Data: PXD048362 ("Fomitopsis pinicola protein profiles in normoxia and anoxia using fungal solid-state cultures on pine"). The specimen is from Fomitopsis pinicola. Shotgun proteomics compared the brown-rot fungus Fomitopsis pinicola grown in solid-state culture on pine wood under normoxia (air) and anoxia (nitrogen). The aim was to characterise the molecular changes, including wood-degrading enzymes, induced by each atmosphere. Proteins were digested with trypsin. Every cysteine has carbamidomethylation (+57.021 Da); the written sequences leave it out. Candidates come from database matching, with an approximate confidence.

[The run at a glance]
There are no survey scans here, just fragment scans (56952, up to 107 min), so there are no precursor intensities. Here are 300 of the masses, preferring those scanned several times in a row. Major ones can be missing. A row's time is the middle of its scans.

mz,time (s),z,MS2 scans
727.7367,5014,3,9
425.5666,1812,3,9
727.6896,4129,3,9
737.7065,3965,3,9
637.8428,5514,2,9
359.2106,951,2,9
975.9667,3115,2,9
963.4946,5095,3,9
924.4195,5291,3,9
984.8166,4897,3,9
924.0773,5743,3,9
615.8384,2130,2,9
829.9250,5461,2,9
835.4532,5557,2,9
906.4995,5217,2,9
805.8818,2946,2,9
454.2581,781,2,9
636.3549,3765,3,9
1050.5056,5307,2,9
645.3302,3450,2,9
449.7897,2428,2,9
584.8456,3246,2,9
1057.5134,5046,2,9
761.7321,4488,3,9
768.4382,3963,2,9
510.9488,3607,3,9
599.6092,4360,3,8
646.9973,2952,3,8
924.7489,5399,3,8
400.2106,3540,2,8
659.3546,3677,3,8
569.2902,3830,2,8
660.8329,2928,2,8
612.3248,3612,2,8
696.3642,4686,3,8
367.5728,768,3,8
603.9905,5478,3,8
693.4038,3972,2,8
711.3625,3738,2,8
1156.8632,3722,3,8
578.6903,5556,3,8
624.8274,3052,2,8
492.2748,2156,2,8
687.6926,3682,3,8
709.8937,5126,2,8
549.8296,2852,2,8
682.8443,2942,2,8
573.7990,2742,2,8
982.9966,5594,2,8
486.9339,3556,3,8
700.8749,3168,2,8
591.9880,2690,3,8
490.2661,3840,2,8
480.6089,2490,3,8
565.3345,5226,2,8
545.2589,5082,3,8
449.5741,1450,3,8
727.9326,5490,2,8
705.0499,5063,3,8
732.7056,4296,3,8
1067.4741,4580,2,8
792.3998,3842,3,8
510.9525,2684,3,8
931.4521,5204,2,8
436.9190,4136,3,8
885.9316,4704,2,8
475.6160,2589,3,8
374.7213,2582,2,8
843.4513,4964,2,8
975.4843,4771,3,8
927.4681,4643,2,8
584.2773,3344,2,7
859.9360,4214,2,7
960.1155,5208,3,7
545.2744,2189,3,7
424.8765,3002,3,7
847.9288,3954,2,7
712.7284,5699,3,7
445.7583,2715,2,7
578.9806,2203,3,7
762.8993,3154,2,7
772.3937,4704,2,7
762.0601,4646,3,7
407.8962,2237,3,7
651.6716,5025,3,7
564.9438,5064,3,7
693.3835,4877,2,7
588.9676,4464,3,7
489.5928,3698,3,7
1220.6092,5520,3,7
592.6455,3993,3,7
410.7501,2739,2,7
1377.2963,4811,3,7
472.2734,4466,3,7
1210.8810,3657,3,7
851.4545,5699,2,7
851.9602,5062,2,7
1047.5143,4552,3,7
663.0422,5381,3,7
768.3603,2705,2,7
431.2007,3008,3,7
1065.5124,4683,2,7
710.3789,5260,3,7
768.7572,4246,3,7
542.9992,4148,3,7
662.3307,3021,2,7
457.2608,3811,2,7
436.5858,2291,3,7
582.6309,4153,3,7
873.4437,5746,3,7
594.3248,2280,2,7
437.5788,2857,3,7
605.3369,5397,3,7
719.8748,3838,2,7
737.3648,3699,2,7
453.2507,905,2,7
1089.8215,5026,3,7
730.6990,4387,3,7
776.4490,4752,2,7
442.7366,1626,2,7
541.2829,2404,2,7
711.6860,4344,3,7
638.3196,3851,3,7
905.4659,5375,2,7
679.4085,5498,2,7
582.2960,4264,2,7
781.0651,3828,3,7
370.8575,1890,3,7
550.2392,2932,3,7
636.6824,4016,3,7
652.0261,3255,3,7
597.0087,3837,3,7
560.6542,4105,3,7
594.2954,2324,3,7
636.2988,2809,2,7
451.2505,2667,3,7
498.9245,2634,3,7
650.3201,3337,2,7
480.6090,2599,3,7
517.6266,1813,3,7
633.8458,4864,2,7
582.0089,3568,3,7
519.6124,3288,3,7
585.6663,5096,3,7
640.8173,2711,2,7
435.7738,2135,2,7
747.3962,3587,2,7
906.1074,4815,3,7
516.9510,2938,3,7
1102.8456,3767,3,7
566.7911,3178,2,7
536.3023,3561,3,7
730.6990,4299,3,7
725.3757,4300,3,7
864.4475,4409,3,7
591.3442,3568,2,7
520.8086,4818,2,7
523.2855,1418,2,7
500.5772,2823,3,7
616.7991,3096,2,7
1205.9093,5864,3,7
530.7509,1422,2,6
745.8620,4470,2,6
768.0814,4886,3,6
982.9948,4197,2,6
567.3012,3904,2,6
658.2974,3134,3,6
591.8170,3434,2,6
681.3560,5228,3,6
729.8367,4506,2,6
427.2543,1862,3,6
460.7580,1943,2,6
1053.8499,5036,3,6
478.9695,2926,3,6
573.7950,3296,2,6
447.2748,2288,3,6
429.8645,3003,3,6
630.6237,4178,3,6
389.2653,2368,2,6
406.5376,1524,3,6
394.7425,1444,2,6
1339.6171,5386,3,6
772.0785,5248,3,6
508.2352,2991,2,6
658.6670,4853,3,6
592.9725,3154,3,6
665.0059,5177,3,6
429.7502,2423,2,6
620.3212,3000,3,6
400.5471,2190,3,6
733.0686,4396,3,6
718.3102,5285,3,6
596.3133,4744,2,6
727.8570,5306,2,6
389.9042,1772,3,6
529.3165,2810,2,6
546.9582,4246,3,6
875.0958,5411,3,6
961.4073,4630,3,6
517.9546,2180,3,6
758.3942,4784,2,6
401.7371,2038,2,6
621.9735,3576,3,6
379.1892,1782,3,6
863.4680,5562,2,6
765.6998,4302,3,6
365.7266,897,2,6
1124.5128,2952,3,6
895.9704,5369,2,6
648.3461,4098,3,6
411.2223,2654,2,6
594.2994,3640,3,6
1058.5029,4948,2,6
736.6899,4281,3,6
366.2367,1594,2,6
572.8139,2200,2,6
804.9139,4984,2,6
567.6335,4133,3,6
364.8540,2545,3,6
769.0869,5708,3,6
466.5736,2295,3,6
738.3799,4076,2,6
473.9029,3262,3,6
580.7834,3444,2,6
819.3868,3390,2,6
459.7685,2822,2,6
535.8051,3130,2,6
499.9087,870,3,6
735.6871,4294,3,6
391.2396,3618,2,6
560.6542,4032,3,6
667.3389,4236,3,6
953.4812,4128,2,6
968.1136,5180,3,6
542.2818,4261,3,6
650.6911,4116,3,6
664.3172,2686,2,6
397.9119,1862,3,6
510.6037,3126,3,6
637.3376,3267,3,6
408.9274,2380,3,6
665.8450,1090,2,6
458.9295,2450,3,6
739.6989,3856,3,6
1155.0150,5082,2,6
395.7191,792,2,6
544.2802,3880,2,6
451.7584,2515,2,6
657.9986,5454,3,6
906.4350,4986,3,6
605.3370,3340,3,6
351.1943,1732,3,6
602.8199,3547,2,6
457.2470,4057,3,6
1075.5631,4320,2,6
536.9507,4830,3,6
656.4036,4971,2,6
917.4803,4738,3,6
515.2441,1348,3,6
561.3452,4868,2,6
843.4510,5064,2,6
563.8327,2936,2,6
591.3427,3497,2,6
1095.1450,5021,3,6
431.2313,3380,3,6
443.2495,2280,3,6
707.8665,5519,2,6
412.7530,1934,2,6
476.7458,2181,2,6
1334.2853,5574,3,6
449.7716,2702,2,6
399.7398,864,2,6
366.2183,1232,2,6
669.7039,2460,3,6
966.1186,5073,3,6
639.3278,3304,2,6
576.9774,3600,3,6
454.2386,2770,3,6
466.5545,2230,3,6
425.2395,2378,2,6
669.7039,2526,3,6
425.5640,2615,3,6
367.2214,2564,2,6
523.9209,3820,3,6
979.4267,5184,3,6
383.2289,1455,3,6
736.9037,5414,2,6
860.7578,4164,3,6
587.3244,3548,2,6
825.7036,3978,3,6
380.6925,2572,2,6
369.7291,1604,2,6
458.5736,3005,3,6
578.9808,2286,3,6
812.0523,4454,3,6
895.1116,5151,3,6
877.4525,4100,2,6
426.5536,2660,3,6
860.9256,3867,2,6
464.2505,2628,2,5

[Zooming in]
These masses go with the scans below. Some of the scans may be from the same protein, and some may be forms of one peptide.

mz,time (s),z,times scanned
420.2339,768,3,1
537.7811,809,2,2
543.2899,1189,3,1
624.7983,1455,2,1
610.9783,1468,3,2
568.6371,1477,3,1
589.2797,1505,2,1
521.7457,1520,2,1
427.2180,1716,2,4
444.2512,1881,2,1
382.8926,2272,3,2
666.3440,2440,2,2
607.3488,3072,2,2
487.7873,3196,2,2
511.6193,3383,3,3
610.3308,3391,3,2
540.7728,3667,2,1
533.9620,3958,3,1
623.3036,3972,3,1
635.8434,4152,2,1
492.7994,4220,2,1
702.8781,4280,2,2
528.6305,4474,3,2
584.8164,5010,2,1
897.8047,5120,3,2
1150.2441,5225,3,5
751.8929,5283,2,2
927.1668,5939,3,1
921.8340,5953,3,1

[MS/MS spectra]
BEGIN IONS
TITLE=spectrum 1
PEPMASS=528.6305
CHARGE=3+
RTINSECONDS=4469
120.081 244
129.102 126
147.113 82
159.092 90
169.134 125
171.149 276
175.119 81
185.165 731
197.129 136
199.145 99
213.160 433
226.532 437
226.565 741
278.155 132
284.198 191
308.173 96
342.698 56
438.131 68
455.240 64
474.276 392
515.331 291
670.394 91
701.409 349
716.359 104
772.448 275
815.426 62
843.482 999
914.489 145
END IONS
Potential peptides:
1. VVGLHFFNPVPVMK, probable
Assignments:
120.081,Imm-F
129.102,y1-18
147.113,y1
171.149,a2
199.145,b2
278.155,y2
308.173,internal-GLH
455.240,internal-GLHF
474.276,y4
670.394,y6
914.489,b8
Looks chimeric with: LVAAWGGLLR [z=2] - y1 175.119, b2 213.160, b3 284.198, y5 515.331, y6 701.409, y7 772.448, y8 843.482

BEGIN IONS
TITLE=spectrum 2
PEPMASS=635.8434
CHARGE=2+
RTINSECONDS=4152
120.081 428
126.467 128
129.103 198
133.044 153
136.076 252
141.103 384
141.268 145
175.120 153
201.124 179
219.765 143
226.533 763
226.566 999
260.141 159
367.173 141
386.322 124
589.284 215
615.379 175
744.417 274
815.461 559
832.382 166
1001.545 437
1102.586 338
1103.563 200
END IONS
Potential peptides:
1. APTWAEVEVLR, secure
Assignments:
141.103,a2
175.120,y1
615.379,y5
744.417,y6
815.461,y7
1001.545,y8
1102.586,y9

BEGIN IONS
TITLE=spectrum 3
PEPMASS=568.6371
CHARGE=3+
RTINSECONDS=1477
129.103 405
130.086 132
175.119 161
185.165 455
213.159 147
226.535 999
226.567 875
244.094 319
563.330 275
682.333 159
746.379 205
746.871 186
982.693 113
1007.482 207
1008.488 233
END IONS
Potential peptides:
1. IVNELKDEAEPYRK, uncertain
Assignments:
129.103,y1-18
130.086,y1-17
185.165,a2
213.159,b2
563.330,y4
746.379,y12^2
1007.482,y8
1008.488,y8 isotope

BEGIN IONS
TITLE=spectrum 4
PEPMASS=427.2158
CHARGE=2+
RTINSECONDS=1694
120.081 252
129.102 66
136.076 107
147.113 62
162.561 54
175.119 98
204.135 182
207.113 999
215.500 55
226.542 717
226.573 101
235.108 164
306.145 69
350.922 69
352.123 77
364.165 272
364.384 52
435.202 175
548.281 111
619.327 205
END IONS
Potential peptides:
1. SFAIACGK, uncertain
2. SFALACGK, uncertain
Assignments for the leading candidate:
120.081,Imm-F
129.102,y1-18
147.113,y1
204.135,y2
207.113,a2
235.108,b2
306.145,b3
364.165,y3
435.202,y4
548.281,y5
619.327,y6

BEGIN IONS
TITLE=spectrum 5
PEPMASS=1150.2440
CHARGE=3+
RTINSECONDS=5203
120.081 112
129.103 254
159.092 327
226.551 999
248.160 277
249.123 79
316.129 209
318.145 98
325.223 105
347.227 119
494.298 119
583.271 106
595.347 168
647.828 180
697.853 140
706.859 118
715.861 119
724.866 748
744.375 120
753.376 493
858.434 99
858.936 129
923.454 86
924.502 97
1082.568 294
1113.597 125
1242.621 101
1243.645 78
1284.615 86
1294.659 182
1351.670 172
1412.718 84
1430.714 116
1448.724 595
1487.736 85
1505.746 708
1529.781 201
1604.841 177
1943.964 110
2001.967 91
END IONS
Potential peptides:
1. FTSPVKPGDALETSVWEVGPGPNGTTEVTFVTK via the M+1 peak, probable
Assignments:
120.081,Imm-F
129.103,y1-18
159.092,Imm-W
248.160,y2
249.123,b2
318.145,b3-18
325.223,internal-PVK
347.227,y3
494.298,y4
583.271,internal-PGDALE
595.347,y5
706.859,b14-18^2
715.861,b14^2
744.375,y15-17^2
858.434,b16^2
858.936,b16^2 isotope
924.502,y8
1082.568,y10
1113.597,b11
1242.621,b12
1412.718,b14-18
1430.714,b14
1487.736,y15-17
1529.781,b15
1943.964,b18

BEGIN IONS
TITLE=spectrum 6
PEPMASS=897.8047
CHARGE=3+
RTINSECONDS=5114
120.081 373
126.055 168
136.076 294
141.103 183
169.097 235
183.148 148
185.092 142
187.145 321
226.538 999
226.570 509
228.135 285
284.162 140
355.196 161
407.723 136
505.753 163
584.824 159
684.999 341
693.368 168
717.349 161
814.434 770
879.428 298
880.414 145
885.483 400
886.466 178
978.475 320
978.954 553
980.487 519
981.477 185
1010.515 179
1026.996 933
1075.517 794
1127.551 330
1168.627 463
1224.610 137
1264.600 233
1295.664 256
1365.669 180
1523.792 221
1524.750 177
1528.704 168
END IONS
Potential peptides:
1. TLPVHLSFDVDALDPSVAPSTGTPVR, uncertain
Assignments:
120.081,Imm-F
187.145,a2
228.135,y4-17^2
284.162,internal-PSV
355.196,internal-PSVA
407.723,y8^2
584.824,y12^2
814.434,y8
885.483,y9
1010.515,b9
1168.627,y12
1224.610,b11
1295.664,b12
1523.792,b14

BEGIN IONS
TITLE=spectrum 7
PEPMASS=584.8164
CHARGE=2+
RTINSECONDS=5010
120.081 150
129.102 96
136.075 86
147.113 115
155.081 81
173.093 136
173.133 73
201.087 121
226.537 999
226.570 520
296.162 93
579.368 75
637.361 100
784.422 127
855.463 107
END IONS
Potential peptides:
1. EALAFLETFK, secure
Assignments:
120.081,Imm-F
129.102,y1-18
147.113,y1
173.093,a2
201.087,b2
296.162,b3-18
637.361,y5
784.422,y6
855.463,y7

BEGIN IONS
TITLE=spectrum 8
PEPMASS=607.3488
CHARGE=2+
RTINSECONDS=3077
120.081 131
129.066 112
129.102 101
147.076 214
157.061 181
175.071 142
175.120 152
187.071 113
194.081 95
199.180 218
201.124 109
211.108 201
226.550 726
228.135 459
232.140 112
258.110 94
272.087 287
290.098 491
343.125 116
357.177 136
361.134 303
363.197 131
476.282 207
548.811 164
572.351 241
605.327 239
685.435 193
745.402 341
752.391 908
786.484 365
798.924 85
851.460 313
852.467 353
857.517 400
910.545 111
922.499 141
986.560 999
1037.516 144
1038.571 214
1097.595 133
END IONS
Potential peptides:
1. VQEATINLIGR, secure
Assignments:
175.120,y1
211.108,b2-17
228.135,b2
232.140,y2
357.177,b3
548.811,y10-18^2
572.351,y5
685.435,y6
786.484,y7
851.460,b8-18
857.517,y8
986.560,y9
1097.595,y10-17
Looks chimeric with: SSDAVFELSTR [z=2] - b2 175.071, b3 290.098, b4 361.134, y3 363.197, y4 476.282, y5 605.327, y6 752.391, y8 922.499

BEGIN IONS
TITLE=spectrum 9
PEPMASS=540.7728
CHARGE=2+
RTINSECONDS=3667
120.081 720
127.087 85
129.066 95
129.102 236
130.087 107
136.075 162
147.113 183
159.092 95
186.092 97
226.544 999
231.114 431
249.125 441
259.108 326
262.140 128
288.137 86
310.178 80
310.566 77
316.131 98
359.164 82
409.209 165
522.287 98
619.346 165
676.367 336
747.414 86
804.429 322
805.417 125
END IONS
Potential peptides:
1. EFGAGPLFDK, secure
Assignments:
120.081,Imm-F
129.066,internal-GA
129.102,y1-18
130.087,y1-17
147.113,y1
249.125,a2
259.108,b2-18
262.140,y2
310.178,y5^2
316.131,b3-18
409.209,y3
522.287,y4
619.346,y5
676.367,y6
747.414,y7
804.429,y8

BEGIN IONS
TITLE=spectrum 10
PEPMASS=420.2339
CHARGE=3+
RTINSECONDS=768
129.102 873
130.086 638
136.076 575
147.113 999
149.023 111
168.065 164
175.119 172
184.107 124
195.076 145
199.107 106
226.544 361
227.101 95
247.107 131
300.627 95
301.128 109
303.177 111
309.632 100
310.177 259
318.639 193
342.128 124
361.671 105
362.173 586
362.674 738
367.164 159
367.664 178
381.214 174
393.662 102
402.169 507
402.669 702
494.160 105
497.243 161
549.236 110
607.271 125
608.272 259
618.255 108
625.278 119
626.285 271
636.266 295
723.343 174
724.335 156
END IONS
Potential peptides:
1. VRQQAADLTTR, uncertain
Assignments:
175.119,y1
184.107,b3-17^2

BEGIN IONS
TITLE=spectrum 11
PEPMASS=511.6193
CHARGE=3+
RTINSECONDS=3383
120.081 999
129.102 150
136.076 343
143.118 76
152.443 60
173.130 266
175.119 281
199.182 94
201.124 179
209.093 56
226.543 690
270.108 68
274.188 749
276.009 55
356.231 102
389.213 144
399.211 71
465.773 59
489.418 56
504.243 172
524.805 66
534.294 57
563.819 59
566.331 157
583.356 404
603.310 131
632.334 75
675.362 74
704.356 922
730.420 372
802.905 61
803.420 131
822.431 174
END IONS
Potential peptides:
1. KGVAINFVTVDDVR, secure
Assignments:
120.081,Imm-F
173.130,internal-VT-28
175.119,y1
201.124,internal-VT
274.188,y2
356.231,b4
389.213,y3
465.773,b9^2
504.243,y4
563.819,b11-18^2
566.331,b6-17
583.356,b6
603.310,y5
704.356,y6
730.420,b7
803.420,y7

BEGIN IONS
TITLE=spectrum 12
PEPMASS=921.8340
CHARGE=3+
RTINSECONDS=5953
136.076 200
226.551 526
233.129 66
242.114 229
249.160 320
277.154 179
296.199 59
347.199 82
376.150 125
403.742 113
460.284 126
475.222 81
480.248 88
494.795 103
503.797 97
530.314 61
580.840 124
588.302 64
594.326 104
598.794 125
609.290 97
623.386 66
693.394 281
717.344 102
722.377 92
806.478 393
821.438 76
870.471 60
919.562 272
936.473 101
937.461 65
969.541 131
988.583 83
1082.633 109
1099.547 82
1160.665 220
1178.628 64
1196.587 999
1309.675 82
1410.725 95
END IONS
Potential peptides:
1. YLPPATQVVLLSATLPYDVLEMTTK, secure
Assignments:
136.076,Imm-Y
249.160,a2
277.154,b2
376.150,internal-PYD
475.222,internal-PYDV
480.248,y4
588.302,internal-PYDVL
594.326,internal-PPATQV
598.794,y10^2
609.290,y5
717.344,internal-PYDVLE
722.377,y6
821.438,y7
870.471,b8
936.473,y8
969.541,b9
1082.633,b10
1099.547,y9
1196.587,y10
1309.675,y11
1410.725,y12

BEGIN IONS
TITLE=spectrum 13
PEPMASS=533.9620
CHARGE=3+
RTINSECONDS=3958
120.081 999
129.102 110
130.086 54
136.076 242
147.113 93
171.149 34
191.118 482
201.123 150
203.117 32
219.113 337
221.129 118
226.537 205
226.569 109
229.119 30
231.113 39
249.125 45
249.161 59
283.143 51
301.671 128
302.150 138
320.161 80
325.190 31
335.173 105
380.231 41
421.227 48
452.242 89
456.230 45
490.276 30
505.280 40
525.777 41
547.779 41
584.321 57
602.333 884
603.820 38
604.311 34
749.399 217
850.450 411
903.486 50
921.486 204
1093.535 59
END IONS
Potential peptides:
1. VVGLHFFNPVPVM(+15.99)K, uncertain
Assignments:
120.081,Imm-F
129.102,y1-18
130.086,y1-17
147.113,y1
171.149,a2
490.276,y4
547.779,y9^2
Looks chimeric with: FATFPGIGMK [z=2] - b2 219.113, b3 320.161, y3 335.173, y5 505.280, y6 602.333, y7 749.399, y8 850.450, y9 921.486

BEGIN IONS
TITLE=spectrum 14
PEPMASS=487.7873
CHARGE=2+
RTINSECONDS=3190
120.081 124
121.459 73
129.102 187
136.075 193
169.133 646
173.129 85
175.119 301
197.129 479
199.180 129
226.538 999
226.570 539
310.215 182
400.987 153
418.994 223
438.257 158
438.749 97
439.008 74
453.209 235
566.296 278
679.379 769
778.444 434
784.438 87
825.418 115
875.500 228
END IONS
Potential peptides:
1. VPVLLYDR, secure
Assignments:
136.075,Imm-Y
169.133,a2
175.119,y1
197.129,b2
310.215,internal-PVL
438.257,y7^2
453.209,y3
566.296,y4
679.379,y5
778.444,y6
875.500,y7

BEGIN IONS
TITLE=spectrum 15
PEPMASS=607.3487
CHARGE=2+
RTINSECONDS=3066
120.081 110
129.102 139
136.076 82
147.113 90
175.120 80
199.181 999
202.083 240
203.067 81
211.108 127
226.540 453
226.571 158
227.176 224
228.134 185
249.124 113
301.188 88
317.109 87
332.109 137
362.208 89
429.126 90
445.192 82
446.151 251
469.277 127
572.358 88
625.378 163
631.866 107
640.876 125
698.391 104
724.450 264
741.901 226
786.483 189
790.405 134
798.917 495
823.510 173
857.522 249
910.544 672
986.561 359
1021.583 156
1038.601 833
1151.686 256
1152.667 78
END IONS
Same precursor as scan 8 and at about the same time. Recurring here: that scan's b2, y1, y5, y7, y8 and y9.
Potential peptides:
1. VQEATINLIGR, secure
Assignments:
175.120,y1
211.108,b2-17
228.134,b2
572.358,y5
786.483,y7
857.522,y8
986.561,y9
1021.583,b10-18
Looks chimeric with: LINSDEIQSVVRPAGPK [z=3] - y1 147.113, b2 227.176, y3 301.188, y5 469.277, y6 625.378, y7 724.450, y8 823.510, y9 910.544, y10 1038.601, y11 1151.686

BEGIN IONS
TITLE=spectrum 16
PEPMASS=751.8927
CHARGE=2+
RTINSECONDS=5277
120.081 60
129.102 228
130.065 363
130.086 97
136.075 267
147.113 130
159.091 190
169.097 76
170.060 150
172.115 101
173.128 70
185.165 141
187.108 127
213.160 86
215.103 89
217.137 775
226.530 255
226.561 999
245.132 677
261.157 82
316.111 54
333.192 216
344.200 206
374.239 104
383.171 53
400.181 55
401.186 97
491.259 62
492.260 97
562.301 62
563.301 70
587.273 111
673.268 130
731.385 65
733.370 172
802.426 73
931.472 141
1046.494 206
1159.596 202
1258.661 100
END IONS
Potential peptides:
1. MLVLDEADELLNK, secure
Assignments:
129.102,y1-18
130.086,y1-17
147.113,y1
217.137,a2
245.132,b2
261.157,y2
316.111,internal-DEA
344.200,b3
374.239,y3
731.385,y6
802.426,y7
931.472,y8
1046.494,y9
1159.596,y10
1258.661,y11

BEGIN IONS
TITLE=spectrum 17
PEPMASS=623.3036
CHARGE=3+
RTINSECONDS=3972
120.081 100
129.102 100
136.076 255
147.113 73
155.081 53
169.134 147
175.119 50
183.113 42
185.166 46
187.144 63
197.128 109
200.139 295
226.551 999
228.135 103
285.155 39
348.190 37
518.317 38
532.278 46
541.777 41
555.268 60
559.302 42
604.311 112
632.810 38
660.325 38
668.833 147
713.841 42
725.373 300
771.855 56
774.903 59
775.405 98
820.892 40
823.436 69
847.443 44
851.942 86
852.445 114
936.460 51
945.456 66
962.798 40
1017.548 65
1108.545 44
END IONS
Potential peptides:
1. NLVDCIAHGLQDEQQK, probable
Assignments:
129.102,y1-18
147.113,y1
200.139,a2
228.135,b2
532.278,y4
713.841,y12^2
820.892,y14^2
945.456,y8

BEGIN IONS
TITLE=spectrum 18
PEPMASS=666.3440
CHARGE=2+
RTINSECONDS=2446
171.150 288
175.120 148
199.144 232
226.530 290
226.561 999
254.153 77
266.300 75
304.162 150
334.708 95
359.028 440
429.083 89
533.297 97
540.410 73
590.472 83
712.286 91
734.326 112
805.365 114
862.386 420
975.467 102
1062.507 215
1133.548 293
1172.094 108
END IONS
Potential peptides:
1. VVASLGASDIDER, secure
Assignments:
171.150,a2
175.120,y1
199.144,b2
304.162,y2
734.326,y6
805.365,y7
862.386,y8
975.467,y9
1062.507,y10
1133.548,y11

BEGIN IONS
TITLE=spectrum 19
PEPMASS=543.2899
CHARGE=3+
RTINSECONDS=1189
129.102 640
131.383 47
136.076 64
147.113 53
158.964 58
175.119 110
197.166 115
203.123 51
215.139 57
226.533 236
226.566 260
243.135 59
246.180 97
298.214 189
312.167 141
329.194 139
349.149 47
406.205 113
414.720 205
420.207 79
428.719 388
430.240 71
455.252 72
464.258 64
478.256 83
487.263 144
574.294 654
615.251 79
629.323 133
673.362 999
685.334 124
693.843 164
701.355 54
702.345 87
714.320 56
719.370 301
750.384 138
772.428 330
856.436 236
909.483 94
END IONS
Potential peptides:
1. KLEYGQHVVSGTPGR, secure
Assignments:
136.076,Imm-Y
175.119,y1
215.139,internal-LE-28
243.135,internal-LE
312.167,y3-17
329.194,y3
349.149,internal-YGQ
420.207,b7-17^2
428.719,b7^2
430.240,y4
455.252,y9^2
478.256,b8^2
487.263,y5
574.294,y6
629.323,y12^2
673.362,y7
685.334,y13-17^2
693.843,y13^2
701.355,b6-18
702.345,b6-17
719.370,b6
750.384,y14^2
772.428,y8
856.436,b7
909.483,y9

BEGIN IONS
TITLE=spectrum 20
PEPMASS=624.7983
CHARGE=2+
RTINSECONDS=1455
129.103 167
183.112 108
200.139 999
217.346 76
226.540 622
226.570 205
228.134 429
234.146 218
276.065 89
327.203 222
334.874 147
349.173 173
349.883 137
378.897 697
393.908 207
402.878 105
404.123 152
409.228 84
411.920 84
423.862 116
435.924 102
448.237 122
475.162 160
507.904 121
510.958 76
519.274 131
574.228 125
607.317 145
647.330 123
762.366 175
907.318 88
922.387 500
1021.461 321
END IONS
Potential peptides:
1. NLVCDQAVDSK, secure
Assignments:
129.103,y1-18
200.139,a2
228.134,b2
234.146,y2
276.065,internal-CD
327.203,b3
349.173,y3
404.123,internal-CDQ
448.237,y4
475.162,internal-CDQA
519.274,y5
647.330,y6
762.366,y7
922.387,y8
1021.461,y9

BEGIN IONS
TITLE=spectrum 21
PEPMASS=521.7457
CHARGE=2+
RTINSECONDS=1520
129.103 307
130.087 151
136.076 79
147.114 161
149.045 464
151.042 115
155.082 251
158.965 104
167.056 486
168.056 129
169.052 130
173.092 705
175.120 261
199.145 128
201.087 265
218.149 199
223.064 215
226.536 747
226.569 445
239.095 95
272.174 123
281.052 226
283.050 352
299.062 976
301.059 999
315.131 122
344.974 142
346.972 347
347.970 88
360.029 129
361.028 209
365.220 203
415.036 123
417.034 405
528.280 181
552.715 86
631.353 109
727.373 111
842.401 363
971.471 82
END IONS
Potential peptides:
1. AEDAQYFAK, secure
Assignments:
129.103,y1-18
130.087,y1-17
136.076,Imm-Y
147.114,y1
173.092,a2
201.087,b2
218.149,y2
315.131,internal-DAQ
365.220,y3
528.280,y4
727.373,y6
842.401,y7

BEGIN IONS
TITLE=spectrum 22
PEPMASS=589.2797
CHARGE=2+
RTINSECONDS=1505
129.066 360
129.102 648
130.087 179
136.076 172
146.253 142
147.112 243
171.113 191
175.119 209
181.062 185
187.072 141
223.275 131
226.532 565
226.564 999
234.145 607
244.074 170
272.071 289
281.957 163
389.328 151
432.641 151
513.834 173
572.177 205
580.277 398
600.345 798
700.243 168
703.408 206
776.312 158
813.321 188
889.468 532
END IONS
Potential peptides:
1. QCGEDQLLSK, probable
Assignments:
129.102,y1-18
130.087,y1-17
147.112,y1
234.145,y2
272.071,b2-17
572.177,b5-18
580.277,precursor-18^2
700.243,b6-18
703.408,y6
813.321,b7-18
889.468,y8

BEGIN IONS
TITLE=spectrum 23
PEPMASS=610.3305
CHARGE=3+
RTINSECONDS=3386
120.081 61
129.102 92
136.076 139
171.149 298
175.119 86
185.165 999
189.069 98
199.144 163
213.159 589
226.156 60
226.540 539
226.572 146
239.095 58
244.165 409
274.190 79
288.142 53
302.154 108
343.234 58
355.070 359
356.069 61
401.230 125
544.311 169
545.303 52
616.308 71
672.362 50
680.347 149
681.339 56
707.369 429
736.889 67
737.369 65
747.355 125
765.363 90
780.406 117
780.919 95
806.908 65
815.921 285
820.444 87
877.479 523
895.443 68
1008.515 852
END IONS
Potential peptides:
1. VVASLGASDIDERLEVR, secure
Assignments:
171.149,a2
175.119,y1
199.144,b2
274.190,y2
401.230,y6^2
680.347,y12^2
736.889,y13^2
780.406,y14^2
815.921,y15^2
Looks chimeric with: IVMGLYGGSVPK [z=2] - b2 213.159, y2 244.165, y3 343.234, y6 544.311, y7 707.369, y9 877.479, y10 1008.515

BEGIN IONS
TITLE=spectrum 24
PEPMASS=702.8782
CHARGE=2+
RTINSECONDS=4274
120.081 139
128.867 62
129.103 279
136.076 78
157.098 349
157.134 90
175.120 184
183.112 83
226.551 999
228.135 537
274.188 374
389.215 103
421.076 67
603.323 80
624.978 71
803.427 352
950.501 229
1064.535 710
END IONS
Relative to scan 11, this peptide measures about 128.09 Da lighter. Shared peaks include that scan's y1, y2, y3 and y7. Shifted by that mass: scan 11's b4 to 228.135 (b3 here).
Potential peptides:
1. GVAINFVTVDDVR, secure
Assignments:
120.081,Imm-F
129.103,a2
157.098,b2
175.120,y1
228.135,b3
274.188,y2
389.215,y3
803.427,y7
950.501,y8
1064.535,y9

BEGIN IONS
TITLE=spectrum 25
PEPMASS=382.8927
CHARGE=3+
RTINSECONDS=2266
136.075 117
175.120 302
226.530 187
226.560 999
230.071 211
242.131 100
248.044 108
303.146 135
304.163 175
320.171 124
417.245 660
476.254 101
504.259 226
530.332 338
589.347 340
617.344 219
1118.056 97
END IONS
Potential peptides:
1. YRPSILLER, secure
Assignments:
136.075,Imm-Y
175.120,y1
303.146,b2-17
304.163,y2
320.171,b2
417.245,y3
504.259,b4
530.332,y4
589.347,a5
617.344,b5

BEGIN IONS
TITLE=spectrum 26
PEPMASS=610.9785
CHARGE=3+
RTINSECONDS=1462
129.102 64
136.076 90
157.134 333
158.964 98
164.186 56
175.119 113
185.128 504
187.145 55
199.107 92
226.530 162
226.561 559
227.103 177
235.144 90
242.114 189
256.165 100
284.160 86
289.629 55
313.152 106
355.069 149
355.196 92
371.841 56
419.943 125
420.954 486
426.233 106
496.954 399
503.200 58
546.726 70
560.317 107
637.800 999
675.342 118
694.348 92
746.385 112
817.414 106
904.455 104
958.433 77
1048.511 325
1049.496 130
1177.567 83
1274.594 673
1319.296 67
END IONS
Potential peptides:
1. IAASTIPEGSSAADEAGKR, secure
Assignments:
157.134,a2
175.119,y1
185.128,b2
199.107,internal-PE-28
227.103,internal-PE
256.165,b3
426.233,b5-18
560.317,y5
637.800,y13^2
675.342,y6
694.348,y14^2
746.385,y7
817.414,y8
904.455,y9
1048.511,y11
1177.567,y12
1274.594,y13

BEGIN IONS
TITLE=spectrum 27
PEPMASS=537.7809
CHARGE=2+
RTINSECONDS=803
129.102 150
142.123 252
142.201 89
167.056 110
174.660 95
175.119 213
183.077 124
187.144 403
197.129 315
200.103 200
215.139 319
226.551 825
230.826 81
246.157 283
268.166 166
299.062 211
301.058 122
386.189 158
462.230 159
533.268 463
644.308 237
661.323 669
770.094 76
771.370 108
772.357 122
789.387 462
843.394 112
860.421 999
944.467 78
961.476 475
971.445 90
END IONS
Potential peptides:
1. ITAQQASEAR, secure
Assignments:
175.119,y1
187.144,a2
197.129,b2-18
200.103,internal-AQ
215.139,b2
246.157,y2
268.166,b3-18
386.189,y7-18^2
462.230,y4
533.268,y5
661.323,y6
771.370,y7-18
772.357,y7-17
789.387,y7
843.394,y8-17
860.421,y8
961.476,y9

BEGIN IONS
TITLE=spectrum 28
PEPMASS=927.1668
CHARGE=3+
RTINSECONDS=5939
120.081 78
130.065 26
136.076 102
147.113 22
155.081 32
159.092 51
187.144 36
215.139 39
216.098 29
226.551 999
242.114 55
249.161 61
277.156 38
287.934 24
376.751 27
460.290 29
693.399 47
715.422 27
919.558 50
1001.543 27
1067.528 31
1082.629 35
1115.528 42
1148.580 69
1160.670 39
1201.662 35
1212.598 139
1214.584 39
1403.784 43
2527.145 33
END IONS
Compared with scan 12, the neutral mass is about 16.00 Da heavier. The peaks in common include scan 12's b2 and b10. Shifted by that mass: scan 12's y9 to 1115.528, y10 to 1212.598.
Potential peptides:
1. YLPPATQVVLLSATLPYDVLEM(+15.99)TTK, uncertain
Assignments:
136.076,Imm-Y
147.113,y1
249.161,a2
277.156,b2
1082.629,b10
1115.528,y9
1212.598,y10

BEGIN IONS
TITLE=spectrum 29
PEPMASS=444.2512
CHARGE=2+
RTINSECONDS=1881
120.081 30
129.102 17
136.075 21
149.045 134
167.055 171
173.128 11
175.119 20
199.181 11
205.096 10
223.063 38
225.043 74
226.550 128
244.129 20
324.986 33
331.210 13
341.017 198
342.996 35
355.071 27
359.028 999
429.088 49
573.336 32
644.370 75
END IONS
Potential peptides:
1. SGVAEIVGR, probable
Assignments:
175.119,y1
244.129,b3
331.210,y3
573.336,y5
644.370,y6

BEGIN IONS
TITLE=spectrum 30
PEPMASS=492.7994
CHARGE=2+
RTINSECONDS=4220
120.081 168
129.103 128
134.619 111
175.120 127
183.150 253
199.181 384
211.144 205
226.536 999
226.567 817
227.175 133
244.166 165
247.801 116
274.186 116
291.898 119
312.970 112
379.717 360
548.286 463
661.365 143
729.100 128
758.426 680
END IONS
Potential peptides:
1. ILPLLMER, secure
Assignments:
175.120,y1
199.181,a2
227.175,b2
379.717,y6^2
548.286,y4
661.365,y5
758.426,y6

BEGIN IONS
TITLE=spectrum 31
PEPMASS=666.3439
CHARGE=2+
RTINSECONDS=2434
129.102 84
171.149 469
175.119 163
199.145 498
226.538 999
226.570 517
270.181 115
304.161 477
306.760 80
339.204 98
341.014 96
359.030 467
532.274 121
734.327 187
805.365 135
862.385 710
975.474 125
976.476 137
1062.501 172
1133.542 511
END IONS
Same precursor as scan 18 and at about the same time. The peaks in common include scan 18's y1, y2, y6, y7, y8, y9, y10 and y11.
Potential peptides:
1. VVASLGASDIDER, secure
Assignments:
171.149,a2
175.119,y1
199.145,b2
270.181,b3
304.161,y2
339.204,b4-18
532.274,y4
734.327,y6
805.365,y7
862.385,y8
975.474,y9
976.476,y9 isotope
1062.501,y10
1133.542,y11

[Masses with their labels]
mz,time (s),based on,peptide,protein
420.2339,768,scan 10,VRQQAADLTTR (uncertain),"Uncharacterized protein (S8E6J6), if the peptide is right"
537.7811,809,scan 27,ITAQQASEAR,3-hydroxybutyryl-CoA dehydrogenase (S8ECS8)
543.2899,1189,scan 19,KLEYGQHVVSGTPGR,RNA helicase (S8EJS7)
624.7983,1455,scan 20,NLVCDQAVDSK,T-complex protein 1 subunit zeta (S8EHB9)
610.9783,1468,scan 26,IAASTIPEGSSAADEAGKR,3-hydroxybutyryl-CoA dehydrogenase (S8ECS8)
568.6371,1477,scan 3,IVNELKDEAEPYRK (uncertain),"Uncharacterized protein (S8E6J6), if the peptide is right"
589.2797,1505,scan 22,QCGEDQLLSK,Uncharacterized protein (S8E6J6)
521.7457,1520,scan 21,AEDAQYFAK,Uncharacterized protein (S8E6J6)
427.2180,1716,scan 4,SFAIACGK (I or L uncertain),3-hydroxybutyryl-CoA dehydrogenase (S8ECS8)
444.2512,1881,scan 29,SGVAEIVGR,Uncharacterized protein (S8E6J6)
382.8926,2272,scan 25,YRPSILLER,3-hydroxybutyryl-CoA dehydrogenase (S8ECS8)
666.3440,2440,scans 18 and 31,VVASLGASDIDER,Uncharacterized protein (S8E6J6)
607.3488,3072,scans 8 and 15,VQEATINLIGR,Uncharacterized protein (S8E6J6)
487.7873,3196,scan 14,VPVLLYDR,3-hydroxybutyryl-CoA dehydrogenase (S8ECS8)
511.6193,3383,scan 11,KGVAINFVTVDDVR,RNA helicase (S8EJS7)
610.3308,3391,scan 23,VVASLGASDIDERLEVR,Uncharacterized protein (S8E6J6)
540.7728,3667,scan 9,EFGAGPLFDK,Uncharacterized protein (S8E6J6)
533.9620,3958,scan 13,VVGLHFFNPVPVM(+15.99)K (uncertain),"3-hydroxybutyryl-CoA dehydrogenase (S8ECS8), if the peptide is right"
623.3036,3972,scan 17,NLVDCIAHGLQDEQQK,Uncharacterized protein (S8E6J6)
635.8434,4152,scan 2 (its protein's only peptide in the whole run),APTWAEVEVLR,Peptidase M20 domain-containing protein 2 (S8FXD9) (rests on one peptide)
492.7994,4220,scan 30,ILPLLMER,Uncharacterized protein (S8E6J6)
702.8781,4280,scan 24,GVAINFVTVDDVR,RNA helicase (S8EJS7)
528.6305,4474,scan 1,VVGLHFFNPVPVMK,3-hydroxybutyryl-CoA dehydrogenase (S8ECS8)
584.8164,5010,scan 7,EALAFLETFK,T-complex protein 1 subunit zeta (S8EHB9)
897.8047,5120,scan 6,TLPVHLSFDVDALDPSVAPSTGTPVR (uncertain),"Arginase (S8FCM4), if the peptide is right"
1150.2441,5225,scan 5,FTSPVKPGDALETSVWEVGPGPNGTTEVTFVTK via the M+1 peak,Uncharacterized protein (S8DQ12)
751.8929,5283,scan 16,MLVLDEADELLNK,RNA helicase (S8EJS7)
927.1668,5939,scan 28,YLPPATQVVLLSATLPYDVLEM(+15.99)TTK (uncertain),"RNA helicase (S8EJS7), if the peptide is right"
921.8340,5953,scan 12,YLPPATQVVLLSATLPYDVLEMTTK,RNA helicase (S8EJS7)

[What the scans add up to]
- Scans 1, 4, 14, 25, 26 and 27: 6 peptides of 3-hydroxybutyryl-CoA dehydrogenase (FOMPIDRAFT_132291, S8ECS8, Fomitopsis schrenkii). These scans cover residues 32-39, 64-73, 134-152, 157-170, 190-197 and 277-285 of its 305 residues. Scan 13 may belong here too.
- Scans 7 and 20: 2 peptides of T-complex protein 1 subunit zeta (FOMPIDRAFT_1059172, S8EHB9, Fomitopsis schrenkii). These scans cover residues 130-139 and 290-300 of its 552 residues.
- Scans 8, 9, 15, 17, 18, 21, 22, 23, 29, 30 and 31: 9 peptides of Uncharacterized protein (FOMPIDRAFT_1121978, S8E6J6, Fomitopsis schrenkii). These scans cover residues 305-313, 361-378, 521-536, 680-688, 711-727, 800-809 and 867-877 of its 1142 residues. Scans 3 and 10 may belong here too.
- Scans 11, 12, 16, 19 and 24: 5 peptides of RNA helicase (FOMPIDRAFT_1022210, S8EJS7, Fomitopsis schrenkii). These scans cover residues 137-151, 168-180, 192-216 and 359-372 of its 396 residues. Scan 28 may belong here too.